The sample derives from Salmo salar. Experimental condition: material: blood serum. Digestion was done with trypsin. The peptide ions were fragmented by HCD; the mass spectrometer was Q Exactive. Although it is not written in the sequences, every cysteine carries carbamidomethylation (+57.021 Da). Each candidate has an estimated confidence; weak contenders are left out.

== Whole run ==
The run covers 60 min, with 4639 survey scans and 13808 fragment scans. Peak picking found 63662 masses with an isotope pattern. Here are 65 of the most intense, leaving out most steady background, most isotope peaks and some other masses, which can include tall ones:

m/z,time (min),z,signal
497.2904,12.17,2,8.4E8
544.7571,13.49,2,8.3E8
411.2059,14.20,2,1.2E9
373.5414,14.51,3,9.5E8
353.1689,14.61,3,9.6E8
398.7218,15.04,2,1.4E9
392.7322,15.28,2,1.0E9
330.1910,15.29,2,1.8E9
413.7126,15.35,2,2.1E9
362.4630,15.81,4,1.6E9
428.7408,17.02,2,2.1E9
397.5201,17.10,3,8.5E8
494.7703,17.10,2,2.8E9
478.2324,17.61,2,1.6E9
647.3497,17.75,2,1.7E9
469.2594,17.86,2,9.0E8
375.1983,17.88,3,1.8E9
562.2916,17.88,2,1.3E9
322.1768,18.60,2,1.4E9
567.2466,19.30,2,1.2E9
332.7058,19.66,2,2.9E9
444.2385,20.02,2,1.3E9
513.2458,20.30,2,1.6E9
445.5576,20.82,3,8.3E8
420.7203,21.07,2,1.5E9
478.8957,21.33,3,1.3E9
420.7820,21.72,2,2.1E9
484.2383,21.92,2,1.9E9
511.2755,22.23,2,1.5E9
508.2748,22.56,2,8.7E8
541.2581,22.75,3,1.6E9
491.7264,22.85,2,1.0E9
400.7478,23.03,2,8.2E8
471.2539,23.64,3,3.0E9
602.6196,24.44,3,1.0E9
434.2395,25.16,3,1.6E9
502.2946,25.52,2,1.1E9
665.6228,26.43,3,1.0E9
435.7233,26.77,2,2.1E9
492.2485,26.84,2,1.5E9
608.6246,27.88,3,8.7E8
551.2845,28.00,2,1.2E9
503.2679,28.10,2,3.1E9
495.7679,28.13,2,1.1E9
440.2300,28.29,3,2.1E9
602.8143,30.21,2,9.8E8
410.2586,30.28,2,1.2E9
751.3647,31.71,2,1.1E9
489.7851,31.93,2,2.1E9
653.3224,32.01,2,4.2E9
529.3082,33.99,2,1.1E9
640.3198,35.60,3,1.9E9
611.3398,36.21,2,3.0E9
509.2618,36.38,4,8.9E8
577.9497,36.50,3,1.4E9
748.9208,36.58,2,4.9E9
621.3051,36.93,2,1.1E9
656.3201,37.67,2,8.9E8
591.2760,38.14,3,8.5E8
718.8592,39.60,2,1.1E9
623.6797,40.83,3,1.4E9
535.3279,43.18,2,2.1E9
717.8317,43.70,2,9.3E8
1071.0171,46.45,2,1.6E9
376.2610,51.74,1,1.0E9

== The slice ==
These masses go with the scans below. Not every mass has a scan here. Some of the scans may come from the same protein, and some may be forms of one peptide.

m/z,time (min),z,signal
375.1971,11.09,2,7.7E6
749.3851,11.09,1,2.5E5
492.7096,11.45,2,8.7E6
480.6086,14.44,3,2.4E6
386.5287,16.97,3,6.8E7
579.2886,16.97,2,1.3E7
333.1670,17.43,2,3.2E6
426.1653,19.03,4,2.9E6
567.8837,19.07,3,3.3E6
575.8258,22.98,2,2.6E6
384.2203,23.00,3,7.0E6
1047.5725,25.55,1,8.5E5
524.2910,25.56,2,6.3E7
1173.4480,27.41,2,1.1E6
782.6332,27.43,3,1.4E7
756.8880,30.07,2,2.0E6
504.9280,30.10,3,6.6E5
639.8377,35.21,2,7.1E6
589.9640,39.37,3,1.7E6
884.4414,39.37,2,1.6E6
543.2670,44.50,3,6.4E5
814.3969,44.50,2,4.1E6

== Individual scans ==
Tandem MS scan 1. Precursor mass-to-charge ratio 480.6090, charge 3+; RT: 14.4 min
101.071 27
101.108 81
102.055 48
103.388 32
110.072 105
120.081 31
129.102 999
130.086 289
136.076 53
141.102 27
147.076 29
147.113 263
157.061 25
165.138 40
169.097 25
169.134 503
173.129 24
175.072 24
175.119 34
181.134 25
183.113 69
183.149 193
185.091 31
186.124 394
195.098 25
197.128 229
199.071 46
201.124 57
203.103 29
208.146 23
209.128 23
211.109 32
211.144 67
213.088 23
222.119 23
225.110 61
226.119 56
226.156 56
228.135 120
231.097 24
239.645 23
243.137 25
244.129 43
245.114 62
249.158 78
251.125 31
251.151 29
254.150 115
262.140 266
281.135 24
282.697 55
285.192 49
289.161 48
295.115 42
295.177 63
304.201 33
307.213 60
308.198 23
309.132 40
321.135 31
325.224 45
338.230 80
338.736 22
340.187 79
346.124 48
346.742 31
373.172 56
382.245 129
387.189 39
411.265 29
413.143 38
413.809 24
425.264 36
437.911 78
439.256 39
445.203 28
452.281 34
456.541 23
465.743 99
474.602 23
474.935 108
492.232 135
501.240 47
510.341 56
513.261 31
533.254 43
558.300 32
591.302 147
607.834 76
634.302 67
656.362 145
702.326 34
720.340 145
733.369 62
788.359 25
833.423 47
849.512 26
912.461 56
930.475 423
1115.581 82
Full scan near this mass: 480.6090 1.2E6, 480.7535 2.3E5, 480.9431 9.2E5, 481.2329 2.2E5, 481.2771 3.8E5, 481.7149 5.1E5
Peak annotations: 129.10 y1-H2O+ | 930.48 y8+ | 130.09 y1-NH3+ | 262.14 y2+ | 147.11 y1+ | 591.30 y5+ | 656.36 y12++ | 720.34 y6+ | 492.23 y4+ | 382.25 b4+ | 254.15 internal PVG | 474.94 p-NH3+++ | 465.74 y8++ | 101.11 a1+ | 340.19 internal PIE | 437.91 y12+++ | 607.83 y11++ | 183.11 b4-NH3++ | 245.11 y2-NH3+ | 307.21 b3-H2O+ | 226.16 b2+ | 912.46 y8-H2O+ | 373.17 y3-H2O+ | 510.34 b5+ | 285.19 internal VGK | 102.06 imm. E | 346.12 internal TED | 833.42 y7+ | 325.22 b3+ | 244.13 y2-H2O+ | 439.26 internal PIEV | 425.26 b8++ | 702.33 y6-H2O+ | 304.20 b6++ | 558.30 y10++ | 849.51 b8+ | 208.15 b2-H2O+ | 474.60 p-H2O+++ | 209.13 b2-NH3+ | 308.20 b3-NH3+
Proposed peptide: KPVGKPIEVTEDK
Estimated probability: 0.99
Other possibilities: n/a
Source protein: Complement C5 isoform X1 (c5, A0A1S3PRG9)

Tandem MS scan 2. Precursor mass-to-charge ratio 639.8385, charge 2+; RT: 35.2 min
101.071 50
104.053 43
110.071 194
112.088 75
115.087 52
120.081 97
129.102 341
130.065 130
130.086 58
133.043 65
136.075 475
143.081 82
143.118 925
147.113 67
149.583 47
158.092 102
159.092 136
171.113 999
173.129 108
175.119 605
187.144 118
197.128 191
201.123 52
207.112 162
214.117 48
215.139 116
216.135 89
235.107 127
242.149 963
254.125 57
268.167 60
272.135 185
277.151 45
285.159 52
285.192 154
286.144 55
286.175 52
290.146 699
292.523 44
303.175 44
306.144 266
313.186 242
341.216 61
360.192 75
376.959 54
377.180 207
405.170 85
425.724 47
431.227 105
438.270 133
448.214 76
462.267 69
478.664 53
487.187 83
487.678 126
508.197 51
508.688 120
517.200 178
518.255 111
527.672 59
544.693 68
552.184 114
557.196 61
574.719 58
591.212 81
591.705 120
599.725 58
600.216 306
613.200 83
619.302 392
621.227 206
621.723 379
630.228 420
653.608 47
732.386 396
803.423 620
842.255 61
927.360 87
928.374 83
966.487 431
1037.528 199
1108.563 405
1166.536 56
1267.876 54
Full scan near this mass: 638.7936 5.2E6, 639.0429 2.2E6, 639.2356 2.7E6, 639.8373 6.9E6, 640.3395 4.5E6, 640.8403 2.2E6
Peak annotations: 171.11 b2+ | 242.15 b3+ | 143.12 a2+ | 290.15 y2+ | 803.42 y7+ | 175.12 y1+ | 136.08 imm. Y | 966.49 y8+ | 1108.56 y10+ | 732.39 y6+ | 619.30 y5+ | 306.14 internal AAY | 313.19 b4+ | 377.18 internal AAYA | 1037.53 y9+ | 197.13 internal LT-H2O | 272.14 y2-H2O+ | 207.11 internal AY-CO | 285.19 a4+ | 235.11 internal AY | 187.14 internal LT-CO | 215.14 internal LT | 518.26 y4+ | 158.09 y1-NH3+ | 405.17 y3+ | 143.08 internal AA | 112.09 imm. R-NH3 | 268.17 internal ALT-H2O | 286.18 internal ALT | 115.09 internal AA-CO
Proposed peptide: AVAAYALTLDDR
Estimated probability: 0.99
Other possibilities: n/a
Source protein: Complement C5 isoform X1 (c5, A0A1S3PRG9)

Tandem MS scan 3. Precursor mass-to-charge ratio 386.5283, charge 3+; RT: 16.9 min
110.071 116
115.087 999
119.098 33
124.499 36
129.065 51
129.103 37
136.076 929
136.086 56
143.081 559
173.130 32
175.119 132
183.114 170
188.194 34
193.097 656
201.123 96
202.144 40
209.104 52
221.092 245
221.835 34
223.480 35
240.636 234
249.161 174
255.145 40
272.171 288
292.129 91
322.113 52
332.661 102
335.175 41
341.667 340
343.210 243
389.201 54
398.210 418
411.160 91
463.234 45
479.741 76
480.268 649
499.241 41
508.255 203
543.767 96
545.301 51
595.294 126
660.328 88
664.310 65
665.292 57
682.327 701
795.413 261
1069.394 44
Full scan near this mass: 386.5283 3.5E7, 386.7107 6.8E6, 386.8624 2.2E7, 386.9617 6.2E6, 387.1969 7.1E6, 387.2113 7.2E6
Peak annotations: 115.09 a2+ | 136.08 imm. Y | 682.33 y6+ | 193.10 internal GY-CO | 480.27 y4+ | 143.08 b2+ | 398.21 y7++ | 341.67 y6++ | 272.17 y2+ | 795.41 y7+ | 221.09 internal GY | 343.21 y3+ | 240.64 y4++ | 508.26 y9++ | 183.11 internal IS-H2O | 175.12 y1+ | 595.29 y5+ | 110.07 imm. H | 332.66 y6-H2O++ | 201.12 internal IS | 543.77 y10++ | 292.13 internal AGY | 411.16 internal SDHA | 479.74 y8++ | 664.31 y6-H2O+ | 665.29 y6-NH3+ | 389.20 y7-H2O++ | 209.10 internal HA | 129.07 internal AG | 463.23 y4-NH3+ | 499.24 y9-H2O++ | 255.15 y2-NH3+ | 173.13 internal IS-CO
Proposed peptide: AAGYISDHAPR
Estimated probability: 0.99
Other possibilities: n/a
Source protein: Complement C5 isoform X1 (c5, A0A1S3PRG9)

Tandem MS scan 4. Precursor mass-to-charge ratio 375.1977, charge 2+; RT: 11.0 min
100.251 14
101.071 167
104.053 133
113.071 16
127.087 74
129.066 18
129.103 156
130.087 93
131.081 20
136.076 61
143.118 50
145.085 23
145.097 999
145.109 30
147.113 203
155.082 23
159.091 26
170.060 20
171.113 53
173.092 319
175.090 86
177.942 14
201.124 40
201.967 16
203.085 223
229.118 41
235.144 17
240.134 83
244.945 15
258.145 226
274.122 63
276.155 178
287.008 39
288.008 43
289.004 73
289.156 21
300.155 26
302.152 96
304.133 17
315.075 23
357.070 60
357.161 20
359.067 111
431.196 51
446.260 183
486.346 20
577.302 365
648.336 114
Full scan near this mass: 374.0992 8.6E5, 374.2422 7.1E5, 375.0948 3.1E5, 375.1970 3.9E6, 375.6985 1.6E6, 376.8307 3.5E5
Peak annotations: 145.10 a2+ | 577.30 y5+ | 173.09 b2+ | 258.15 y2-H2O+ | 203.09 internal AM | 147.11 y1+ | 446.26 y4+ | 276.16 y2+ | 129.10 y1-H2O+ | 104.05 imm. M | 648.34 y6+ | 302.15 internal MAV | 130.09 y1-NH3+ | 175.09 internal AM-CO | 274.12 internal AMA | 171.11 internal AV | 431.20 internal MAVE | 143.12 internal AV-CO | 229.12 internal VE | 201.12 internal VE-CO | 300.16 internal AVE | 155.08 b2-H2O+ | 289.16 y5++ | 357.16 b4-H2O+ | 304.13 b3+
Proposed peptide: TAMAVEK
Estimated probability: 0.99
Other possibilities: n/a
Source protein: Complement C5 isoform X1 (c5, A0A1S3PRG9)

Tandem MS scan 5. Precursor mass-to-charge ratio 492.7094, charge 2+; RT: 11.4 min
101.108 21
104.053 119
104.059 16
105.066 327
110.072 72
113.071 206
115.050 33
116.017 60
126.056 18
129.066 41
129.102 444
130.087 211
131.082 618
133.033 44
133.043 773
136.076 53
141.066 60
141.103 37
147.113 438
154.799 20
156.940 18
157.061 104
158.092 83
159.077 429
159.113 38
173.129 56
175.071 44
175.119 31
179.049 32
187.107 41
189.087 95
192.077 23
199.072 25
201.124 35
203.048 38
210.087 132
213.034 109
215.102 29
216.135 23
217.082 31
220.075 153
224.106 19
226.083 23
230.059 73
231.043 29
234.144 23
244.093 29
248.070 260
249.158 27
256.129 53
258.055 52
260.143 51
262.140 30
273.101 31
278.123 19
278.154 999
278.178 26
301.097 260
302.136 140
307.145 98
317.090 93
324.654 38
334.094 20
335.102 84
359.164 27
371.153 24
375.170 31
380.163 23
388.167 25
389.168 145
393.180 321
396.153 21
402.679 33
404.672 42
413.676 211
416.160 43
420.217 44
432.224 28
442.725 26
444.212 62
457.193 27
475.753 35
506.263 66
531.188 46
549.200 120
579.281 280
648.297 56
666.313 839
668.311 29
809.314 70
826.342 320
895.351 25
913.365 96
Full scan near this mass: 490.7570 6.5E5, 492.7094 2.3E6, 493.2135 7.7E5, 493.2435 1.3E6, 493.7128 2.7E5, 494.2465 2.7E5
Peak annotations: 278.15 y2+ | 666.31 y6+ | 133.04 imm. C(cam) | 131.08 a2+ | 129.10 y1-H2O+ | 147.11 y1+ | 159.08 b2+ | 393.18 y3+ | 826.34 y7+ | 579.28 y5+ | 301.10 b3-H2O+ | 248.07 internal SC | 413.68 y7++ | 130.09 y1-NH3+ | 220.08 internal SC-CO | 389.17 internal SSVD | 302.14 internal SVD | 104.05 imm. M | 157.06 internal SS-H2O | 317.09 internal SCS-H2O | 335.10 internal SCS | 230.06 internal SC-H2O | 809.31 y7-NH3+ | 141.07 b2-H2O+ | 648.30 y6-H2O+ | 260.14 y2-H2O+ | 175.07 internal SS | 404.67 y7-H2O++ | 187.11 internal SV | 324.65 y6-H2O++ | 159.11 internal SV-CO | 375.17 y3-H2O+ | 215.10 internal VD | 457.19 y8++ | 101.11 imm. K
Proposed peptide: ASCSSVDMK
Estimated probability: 0.99
Other possibilities: n/a
Source protein: Complement C5 isoform X1 (c5, A0A1S3PRG9)

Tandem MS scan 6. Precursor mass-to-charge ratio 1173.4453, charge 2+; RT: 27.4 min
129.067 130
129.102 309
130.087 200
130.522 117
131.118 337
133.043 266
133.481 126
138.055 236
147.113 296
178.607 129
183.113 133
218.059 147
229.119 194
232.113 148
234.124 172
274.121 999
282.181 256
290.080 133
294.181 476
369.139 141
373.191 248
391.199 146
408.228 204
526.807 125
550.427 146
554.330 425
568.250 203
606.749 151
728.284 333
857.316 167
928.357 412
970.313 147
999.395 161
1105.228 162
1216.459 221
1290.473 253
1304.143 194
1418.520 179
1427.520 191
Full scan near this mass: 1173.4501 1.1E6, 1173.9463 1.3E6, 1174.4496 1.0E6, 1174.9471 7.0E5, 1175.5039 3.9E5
Peak annotations: 274.12 b2+ | 294.18 y2+ | 928.36 y7+ | 728.28 y5+ | 129.10 y1-H2O+ | 147.11 y1+ | 133.04 imm. C(cam) | 1290.47 y10+ | 373.19 b3+ | 1216.46 b9+ | 408.23 y3+ | 568.25 y4+ | 130.09 y1-NH3+ | 229.12 internal VE | 1427.52 y11+ | 1418.52 b11+ | 857.32 y6+ | 999.40 y8+ | 391.20 y3-NH3+ | 290.08 internal EC
Proposed peptide: LCVEEQCHCMAAECCNFK
Estimated probability: 0.99
Other possibilities: n/a
Source protein: Complement C5 isoform X1 (c5, A0A1S3PRG9)

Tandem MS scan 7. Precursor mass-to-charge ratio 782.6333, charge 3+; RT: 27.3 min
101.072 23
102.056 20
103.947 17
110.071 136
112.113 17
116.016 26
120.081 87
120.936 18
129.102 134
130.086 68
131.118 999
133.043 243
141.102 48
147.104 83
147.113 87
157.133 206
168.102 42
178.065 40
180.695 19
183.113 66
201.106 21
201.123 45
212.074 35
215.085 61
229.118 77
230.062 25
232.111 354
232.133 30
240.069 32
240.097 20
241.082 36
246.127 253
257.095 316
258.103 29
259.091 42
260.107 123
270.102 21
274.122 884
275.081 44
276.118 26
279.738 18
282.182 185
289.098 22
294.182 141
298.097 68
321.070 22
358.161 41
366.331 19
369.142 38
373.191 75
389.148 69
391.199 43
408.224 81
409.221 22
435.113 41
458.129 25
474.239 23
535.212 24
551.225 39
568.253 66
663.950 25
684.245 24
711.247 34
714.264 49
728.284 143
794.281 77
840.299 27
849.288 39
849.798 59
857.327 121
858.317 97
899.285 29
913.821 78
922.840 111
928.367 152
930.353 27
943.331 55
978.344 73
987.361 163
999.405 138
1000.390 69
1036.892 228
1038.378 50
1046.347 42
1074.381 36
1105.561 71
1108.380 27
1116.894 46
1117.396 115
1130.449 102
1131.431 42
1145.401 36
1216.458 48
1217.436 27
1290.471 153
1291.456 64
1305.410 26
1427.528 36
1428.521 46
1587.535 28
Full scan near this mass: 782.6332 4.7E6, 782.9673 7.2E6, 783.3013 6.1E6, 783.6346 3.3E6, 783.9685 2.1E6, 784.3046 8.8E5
The same neutral mass as scan 6, in a different charge state and at about the same time. The peaks in common include scan 6's y3+, y4+, y5+, y6+, y7+, y8+, y10+ and y11+.
Peak annotations: 274.12 b2+ | 232.11 internal CV-CO | 246.13 a2+ | 133.04 imm. C(cam) | 1036.89 y16++ | 987.36 y15++ | 1290.47 y10+ | 928.37 y7+ | 728.28 y5+ | 294.18 y2+ | 999.41 y8+ | 110.07 imm. H | 129.10 y1-H2O+ | 260.11 internal CV | 857.33 y6+ | 1117.40 y17++ 13C | 922.84 y14++ | 1130.45 y9+ | 858.32 y13++ | 147.11 y1+ | 120.08 imm. F | 408.22 y3+ | 913.82 y14-H2O++ | 794.28 y12++ | 229.12 internal VE | 373.19 b3+ | 978.34 y15-H2O++ | 389.15 internal CVE | 130.09 y1-NH3+ | 298.10 internal CH | 568.25 y4+ | 849.80 y13-NH3++ | 714.26 y11++ | 1216.46 b9+ | 1116.89 y17++ | 1428.52 y11+ 13C | 201.12 internal VE-CO | 275.08 internal CN | 391.20 y3-NH3+ | 259.09 internal EE | 358.16 internal VEE | 435.11 internal CCN | 551.23 y4-NH3+ | 241.08 internal EE-H2O | 1427.53 y11+ | 711.25 y5-NH3+ | 1587.54 y12+ | 1108.38 y17-NH3++ | 840.30 y6-NH3+ | 276.12 y4-NH3++ | 458.13 internal CHC | 101.07 imm. Q | 289.10 internal QC | 321.07 internal CC | 270.10 internal CH-CO | 102.06 imm. E
Proposed peptide: LCVEEQCHCMAAECCNFK
Estimated probability: 0.99
Other possibilities: n/a
Source protein: Complement C5 isoform X1 (c5, A0A1S3PRG9)

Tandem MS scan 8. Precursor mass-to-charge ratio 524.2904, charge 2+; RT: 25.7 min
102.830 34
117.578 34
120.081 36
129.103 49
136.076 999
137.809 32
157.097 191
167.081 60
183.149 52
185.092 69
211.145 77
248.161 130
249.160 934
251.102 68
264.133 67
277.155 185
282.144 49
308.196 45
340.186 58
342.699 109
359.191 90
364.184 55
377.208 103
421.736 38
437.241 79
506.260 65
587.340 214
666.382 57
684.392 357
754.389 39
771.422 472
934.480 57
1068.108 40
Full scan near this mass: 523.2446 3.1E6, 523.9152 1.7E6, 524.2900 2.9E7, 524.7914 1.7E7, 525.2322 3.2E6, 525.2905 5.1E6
Peak annotations: 136.08 imm. Y | 249.16 a2+ | 771.42 y7+ | 684.39 y6+ | 587.34 y5+ | 157.10 internal SP-CO | 277.16 b2+ | 248.16 y2+ | 342.70 y6++ | 377.21 y3+ | 359.19 y3-H2O+ | 437.24 internal PPIE | 211.15 internal PI | 185.09 internal SP | 251.10 internal YS | 264.13 internal SPP-H2O | 167.08 internal SP-H2O | 340.19 internal PIE | 666.38 y6-H2O+ | 934.48 y8+ | 364.18 b3+ | 183.15 internal PI-CO | 129.10 y1-H2O+ | 282.14 internal SPP | 308.20 internal PPI | 754.39 y7-NH3+
Proposed peptide: LYSPPIETK
Estimated probability: 0.99
Other possibilities: n/a
Source protein: Complement C5 isoform X1 (c5, A0A1S3PRG9)

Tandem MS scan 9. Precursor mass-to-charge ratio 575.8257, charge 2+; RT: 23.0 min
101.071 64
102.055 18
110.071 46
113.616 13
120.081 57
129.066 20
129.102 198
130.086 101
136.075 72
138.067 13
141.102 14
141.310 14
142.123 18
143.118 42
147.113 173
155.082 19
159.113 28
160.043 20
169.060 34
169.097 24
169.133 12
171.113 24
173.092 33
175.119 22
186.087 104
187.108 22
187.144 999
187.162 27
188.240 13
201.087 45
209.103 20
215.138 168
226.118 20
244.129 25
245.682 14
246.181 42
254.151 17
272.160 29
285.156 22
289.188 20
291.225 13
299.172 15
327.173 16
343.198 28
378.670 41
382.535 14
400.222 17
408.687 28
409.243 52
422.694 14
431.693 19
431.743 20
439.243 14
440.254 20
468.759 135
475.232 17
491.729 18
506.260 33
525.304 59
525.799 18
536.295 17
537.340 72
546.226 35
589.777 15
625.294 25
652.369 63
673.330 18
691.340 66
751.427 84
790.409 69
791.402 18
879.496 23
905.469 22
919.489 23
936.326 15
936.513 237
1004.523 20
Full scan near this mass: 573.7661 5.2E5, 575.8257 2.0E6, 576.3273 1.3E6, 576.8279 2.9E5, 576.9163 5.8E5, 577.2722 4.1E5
Peak annotations: 187.14 a2+ | 936.51 y8+ | 129.10 y1-H2O+ | 147.11 y1+ | 215.14 b2+ | 468.76 y8++ | 186.09 internal GQ | 130.09 y1-NH3+ | 751.43 y6+ | 136.08 imm. Y | 537.34 y4+ | 101.07 imm. Q | 652.37 y5+ | 525.30 y9++ | 409.24 y3+ | 246.18 y2+ | 143.12 internal LG-CO | 506.26 internal VDKY | 272.16 b3+ | 343.20 internal VDK | 244.13 internal DK | 171.11 internal LG | 919.49 y8-NH3+ | 879.50 y7+ | 905.47 b8+ | 285.16 internal GQV | 431.74 y7-NH3++ | 440.25 y7++ | 254.15 b3-H2O+ | 400.22 b4+ | 299.17 internal LGQ
Proposed peptide: TLGQVDKYVK
Estimated probability: 0.99
Other possibilities: n/a
Source protein: Complement C5 isoform X1 (c5, A0A1S3PRG9)

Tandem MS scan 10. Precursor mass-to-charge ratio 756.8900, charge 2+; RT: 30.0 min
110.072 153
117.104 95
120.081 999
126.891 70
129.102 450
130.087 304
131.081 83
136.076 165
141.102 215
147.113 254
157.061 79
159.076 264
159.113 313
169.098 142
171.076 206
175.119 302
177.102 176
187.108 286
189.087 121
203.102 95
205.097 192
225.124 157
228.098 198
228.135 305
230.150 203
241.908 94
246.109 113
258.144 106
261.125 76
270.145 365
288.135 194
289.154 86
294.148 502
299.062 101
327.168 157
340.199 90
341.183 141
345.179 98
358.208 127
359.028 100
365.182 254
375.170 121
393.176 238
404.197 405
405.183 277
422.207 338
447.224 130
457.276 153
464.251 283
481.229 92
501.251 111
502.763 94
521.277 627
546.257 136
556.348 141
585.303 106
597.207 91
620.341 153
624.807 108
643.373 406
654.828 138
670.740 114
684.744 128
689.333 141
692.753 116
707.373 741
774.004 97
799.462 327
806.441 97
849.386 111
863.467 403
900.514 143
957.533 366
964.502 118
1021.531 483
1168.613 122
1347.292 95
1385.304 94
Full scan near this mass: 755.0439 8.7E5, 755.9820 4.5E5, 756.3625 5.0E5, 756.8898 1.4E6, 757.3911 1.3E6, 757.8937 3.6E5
Peak annotations: 120.08 imm. F | 707.37 y6+ | 521.28 y4+ | 294.15 y2+ | 1021.53 y10+ | 129.10 y1-H2O+ | 643.37 y6-CH4SO+ | 404.20 y3-H2O+ | 863.47 y8+ | 957.53 y10-CH4SO+ | 270.15 b3-H2O+ | 422.21 y3+ | 799.46 y8-CH4SO+ | 159.11 a2+ | 228.14 internal VQ | 130.09 y1-NH3+ | 187.11 b2+ | 405.18 y3-NH3+ | 159.08 internal TG | 147.11 y1+ | 393.18 internal STGF | 171.08 internal ST-H2O | 230.15 y2-CH4SO+ | 228.10 internal STG-H2O | 205.10 internal GF | 177.10 internal GF-CO | 327.17 b4-H2O+ | 457.28 y4-CH4SO+ | 620.34 y5+ | 900.51 y9-CH4SO+ | 169.10 b2-H2O+ | 556.35 y5-CH4SO+ | 689.33 b8-H2O+ | 654.83 y13-H2O++ | 358.21 y3-CH4SO+ | 1168.61 y11+ | 375.17 internal VQM(ox) | 189.09 internal ST | 964.50 y9+ | 246.11 internal STG | 258.14 internal TGV | 345.18 b4+ | 806.44 y7+ | 502.76 y10-NH3++ | 131.08 internal TG-CO
Proposed peptide: VSTGFGTGVSVVQM(ox)K
Estimated probability: 0.99
Other possibilities: n/a
Source protein: Complement C5 isoform X1 (c5, A0A1S3PRG9)

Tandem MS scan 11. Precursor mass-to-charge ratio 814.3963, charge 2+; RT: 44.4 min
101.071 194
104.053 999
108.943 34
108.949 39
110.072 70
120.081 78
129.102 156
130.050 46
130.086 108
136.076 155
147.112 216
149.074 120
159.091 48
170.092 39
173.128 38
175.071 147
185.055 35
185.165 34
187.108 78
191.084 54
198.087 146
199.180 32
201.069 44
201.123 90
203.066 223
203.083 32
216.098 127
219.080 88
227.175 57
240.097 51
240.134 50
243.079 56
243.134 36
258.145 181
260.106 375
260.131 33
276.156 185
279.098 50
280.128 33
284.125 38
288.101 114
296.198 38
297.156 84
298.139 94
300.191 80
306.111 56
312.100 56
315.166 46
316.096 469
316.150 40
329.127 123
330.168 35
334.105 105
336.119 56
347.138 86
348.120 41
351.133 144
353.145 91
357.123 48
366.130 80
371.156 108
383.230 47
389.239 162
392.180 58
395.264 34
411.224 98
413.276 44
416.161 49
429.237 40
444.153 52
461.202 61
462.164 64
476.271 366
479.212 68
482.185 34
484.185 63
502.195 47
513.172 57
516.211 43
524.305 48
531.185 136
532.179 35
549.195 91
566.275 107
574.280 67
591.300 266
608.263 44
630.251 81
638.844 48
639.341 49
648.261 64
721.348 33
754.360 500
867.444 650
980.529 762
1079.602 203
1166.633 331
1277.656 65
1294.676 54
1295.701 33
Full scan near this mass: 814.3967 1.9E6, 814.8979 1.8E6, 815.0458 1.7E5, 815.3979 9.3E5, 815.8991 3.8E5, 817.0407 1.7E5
Peak annotations: 104.05 imm. M | 980.53 y8+ | 867.44 y7+ | 754.36 y6+ | 316.10 b3-H2O+ | 260.11 internal MQ | 476.27 y4+ | 1166.63 y10+ | 591.30 y5+ | 203.07 b2+ | 147.11 y1+ | 1079.60 y9+ | 101.07 imm. Q | 276.16 y2+ | 258.15 y2-H2O+ | 389.24 y3+ | 129.10 y1-H2O+ | 136.08 imm. Y | 175.07 a2+ | 198.09 internal QS-H2O | 531.19 b5-H2O+ | 216.10 internal QS | 329.13 internal SMQ-H2O | 130.09 y1-NH3+ | 334.11 b3+ | 298.14 internal DSL-H2O | 549.20 b5+ | 201.12 internal SL | 219.08 internal SM | 347.14 internal SMQ | 297.16 internal QSV-H2O | 630.25 b6-H2O+ | 300.19 internal SVI | 366.13 internal YDS | 187.11 internal SV | 479.21 internal LYDS | 574.28 y5-NH3+ | 1277.66 y11-NH3+ | 648.26 b6+ | 462.16 b4+ | 392.18 internal LYD | 227.18 internal IL | 306.11 a3+ | 1294.68 y11+ | 191.08 internal SM-CO | 444.15 b4-H2O+ | 279.10 internal YD | 639.34 y11-NH3++ | 638.84 y11-H2O++ | 315.17 internal QSV | 201.07 internal SM-H2O | 413.28 internal SVIL | 348.12 internal YDS-H2O | 316.15 internal DSL | 173.13 internal SL-CO | 243.13 internal LE | 185.06 b2-H2O+ | 330.17 internal SLE | 199.18 internal IL-CO
Proposed peptide: DSMQSVILYDSLEK
Estimated probability: 0.99
Other possibilities: n/a
Source protein: Complement C5 isoform X1 (c5, A0A1S3PRG9)

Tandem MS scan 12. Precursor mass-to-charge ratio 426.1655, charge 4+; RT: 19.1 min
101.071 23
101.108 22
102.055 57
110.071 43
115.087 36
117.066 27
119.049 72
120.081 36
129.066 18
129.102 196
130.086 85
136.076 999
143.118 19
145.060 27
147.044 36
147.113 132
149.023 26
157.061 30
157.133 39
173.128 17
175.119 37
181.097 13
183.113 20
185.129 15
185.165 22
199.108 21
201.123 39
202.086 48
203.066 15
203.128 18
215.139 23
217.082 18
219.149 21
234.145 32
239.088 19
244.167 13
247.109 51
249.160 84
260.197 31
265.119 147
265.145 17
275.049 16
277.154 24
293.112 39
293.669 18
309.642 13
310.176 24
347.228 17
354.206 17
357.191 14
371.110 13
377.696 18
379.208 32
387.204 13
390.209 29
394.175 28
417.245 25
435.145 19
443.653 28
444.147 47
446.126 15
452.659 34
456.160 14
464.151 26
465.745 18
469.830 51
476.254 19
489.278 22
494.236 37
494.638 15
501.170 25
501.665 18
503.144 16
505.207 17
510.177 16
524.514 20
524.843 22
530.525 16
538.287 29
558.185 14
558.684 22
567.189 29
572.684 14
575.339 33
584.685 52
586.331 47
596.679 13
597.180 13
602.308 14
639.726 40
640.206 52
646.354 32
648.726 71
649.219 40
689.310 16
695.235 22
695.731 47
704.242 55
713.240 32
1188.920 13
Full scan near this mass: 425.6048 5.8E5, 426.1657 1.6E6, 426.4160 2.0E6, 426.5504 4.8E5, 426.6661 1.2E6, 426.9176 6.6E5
Peak annotations: 136.08 imm. Y | 129.10 y1-H2O+ | 265.12 internal YE-CO | 147.11 y1+ | 130.09 y1-NH3+ | 249.16 a2+ | 648.73 y10++ | 102.06 imm. E | 704.24 y11-H2O++ | 640.21 y10-NH3++ | 444.15 y7-NH3++ | 639.73 y10-H2O++ | 293.11 internal YE | 452.66 y7++ | 713.24 y11++ | 234.15 y2+ | 567.19 y9++ | 443.65 y7-H2O++ | 394.18 y3+ | 501.17 y8-H2O++ | 277.15 b2+ | 101.07 imm. Q | 101.11 imm. K | 558.68 y9-NH3++ | 501.67 y8-NH3++ | 505.21 y4-NH3+ | 510.18 y8++ | 558.19 y9-H2O++
Proposed peptide: IYEYNDQESQCSK with a calcium ion in place of two protons (+37.947 Da); the site is not settled
Estimated probability: 0.90
Other possibilities: n/a
Source protein: Complement C5 isoform X1 (c5, A0A1S3PRG9)

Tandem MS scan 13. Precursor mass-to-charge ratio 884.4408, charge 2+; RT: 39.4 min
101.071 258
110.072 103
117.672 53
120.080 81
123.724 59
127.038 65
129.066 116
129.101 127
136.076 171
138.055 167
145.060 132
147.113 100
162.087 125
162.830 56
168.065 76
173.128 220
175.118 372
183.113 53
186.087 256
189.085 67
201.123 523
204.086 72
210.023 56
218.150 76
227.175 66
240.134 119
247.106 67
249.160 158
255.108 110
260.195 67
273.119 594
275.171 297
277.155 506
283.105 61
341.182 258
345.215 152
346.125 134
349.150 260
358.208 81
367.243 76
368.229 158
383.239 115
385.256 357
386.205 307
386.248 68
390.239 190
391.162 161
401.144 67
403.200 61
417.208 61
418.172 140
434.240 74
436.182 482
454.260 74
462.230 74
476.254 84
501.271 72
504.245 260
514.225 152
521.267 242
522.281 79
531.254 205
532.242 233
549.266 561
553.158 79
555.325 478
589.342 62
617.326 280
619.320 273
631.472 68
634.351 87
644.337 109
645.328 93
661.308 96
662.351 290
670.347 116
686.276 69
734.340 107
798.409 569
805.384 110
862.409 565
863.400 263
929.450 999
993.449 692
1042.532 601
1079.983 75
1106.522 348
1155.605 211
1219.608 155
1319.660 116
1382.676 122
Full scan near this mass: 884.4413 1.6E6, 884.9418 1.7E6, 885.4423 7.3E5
Peak annotations: 929.45 y9-CH4SO+ | 993.45 y9+ | 1042.53 y10-CH4SO+ | 273.12 internal SGQ | 798.41 y8-CH4SO+ | 862.41 y8+ | 549.27 b5+ | 201.12 b2+ | 436.18 internal SGQY | 555.33 y5-CH4SO+ | 175.12 y1+ | 385.26 y3+ | 1106.52 y10+ | 386.21 b4+ | 662.35 b6+ | 619.32 y5+ | 349.15 internal GQY | 101.07 imm. Q | 521.27 a5+ | 532.24 b5-NH3+ | 173.13 a2+ | 531.25 b5-H2O+ | 390.24 internal YLI | 136.08 imm. Y | 368.23 y3-NH3+ | 1219.61 y11+ | 1382.68 y12+ | 240.13 b3-H2O+ | 670.35 y6-CH4SO+ | 805.38 y7+ | 255.11 internal SGQ-H2O | 644.34 b6-H2O+ | 734.34 y6+ | 645.33 b6-NH3+ | 634.35 a6+ | 358.21 a4+ | 367.24 y3-H2O+ | 462.23 internal GQYL | 183.11 b2-H2O+
Proposed peptide: ISGQYLIMGADSM(ox)PIR
Estimated probability: 0.99
Other possibilities: n/a
Source protein: Complement C5 isoform X1 (c5, A0A1S3PRG9)

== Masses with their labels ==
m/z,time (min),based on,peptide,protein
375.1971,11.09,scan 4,TAMAVEK,Complement C5 isoform X1 (A0A1S3PRG9)
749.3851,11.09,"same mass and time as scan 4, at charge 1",TAMAVEK,Complement C5 isoform X1 (A0A1S3PRG9)
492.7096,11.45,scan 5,ASCSSVDMK,Complement C5 isoform X1 (A0A1S3PRG9)
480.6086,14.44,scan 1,KPVGKPIEVTEDK,Complement C5 isoform X1 (A0A1S3PRG9)
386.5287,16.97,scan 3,AAGYISDHAPR,Complement C5 isoform X1 (A0A1S3PRG9)
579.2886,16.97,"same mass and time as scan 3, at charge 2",AAGYISDHAPR,Complement C5 isoform X1 (A0A1S3PRG9)
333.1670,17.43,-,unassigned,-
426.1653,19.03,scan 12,"IYEYNDQESQCSK plus a calcium ion in place of two protons (+37.947 Da), site not determined",Complement C5 isoform X1 (A0A1S3PRG9)
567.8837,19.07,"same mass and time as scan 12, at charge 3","IYEYNDQESQCSK, carrying a calcium ion in place of two protons (+37.947 Da) at an undetermined site",Complement C5 isoform X1 (A0A1S3PRG9)
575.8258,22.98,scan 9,TLGQVDKYVK,Complement C5 isoform X1 (A0A1S3PRG9)
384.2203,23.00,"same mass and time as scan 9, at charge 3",TLGQVDKYVK,Complement C5 isoform X1 (A0A1S3PRG9)
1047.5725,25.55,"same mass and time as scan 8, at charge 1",LYSPPIETK,Complement C5 isoform X1 (A0A1S3PRG9)
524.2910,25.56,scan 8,LYSPPIETK,Complement C5 isoform X1 (A0A1S3PRG9)
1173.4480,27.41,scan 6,LCVEEQCHCMAAECCNFK,Complement C5 isoform X1 (A0A1S3PRG9)
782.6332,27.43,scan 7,LCVEEQCHCMAAECCNFK,Complement C5 isoform X1 (A0A1S3PRG9)
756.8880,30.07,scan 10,VSTGFGTGVSVVQM(ox)K,Complement C5 isoform X1 (A0A1S3PRG9)
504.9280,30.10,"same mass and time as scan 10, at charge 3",VSTGFGTGVSVVQM(ox)K,Complement C5 isoform X1 (A0A1S3PRG9)
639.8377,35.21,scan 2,AVAAYALTLDDR,Complement C5 isoform X1 (A0A1S3PRG9)
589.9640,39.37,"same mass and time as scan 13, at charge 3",ISGQYLIMGADSM(ox)PIR,Complement C5 isoform X1 (A0A1S3PRG9)
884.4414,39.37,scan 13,ISGQYLIMGADSM(ox)PIR,Complement C5 isoform X1 (A0A1S3PRG9)
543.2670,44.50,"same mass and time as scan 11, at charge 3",DSMQSVILYDSLEK,Complement C5 isoform X1 (A0A1S3PRG9)
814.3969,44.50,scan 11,DSMQSVILYDSLEK,Complement C5 isoform X1 (A0A1S3PRG9)

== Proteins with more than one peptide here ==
- Scans 1, 2, 3, 4, 5, 6, 7, 8, 9, 10, 11, 12 and 13: 12 peptides of Complement C5 isoform X1 (c5, A0A1S3PRG9). These scans cover residues 1101-1110, 1167-1173, 1186-1196, 1204-1229, 1348-1360, 1364-1378, 1509-1530, 1534-1551 and 1619-1643 of its 1692 residues.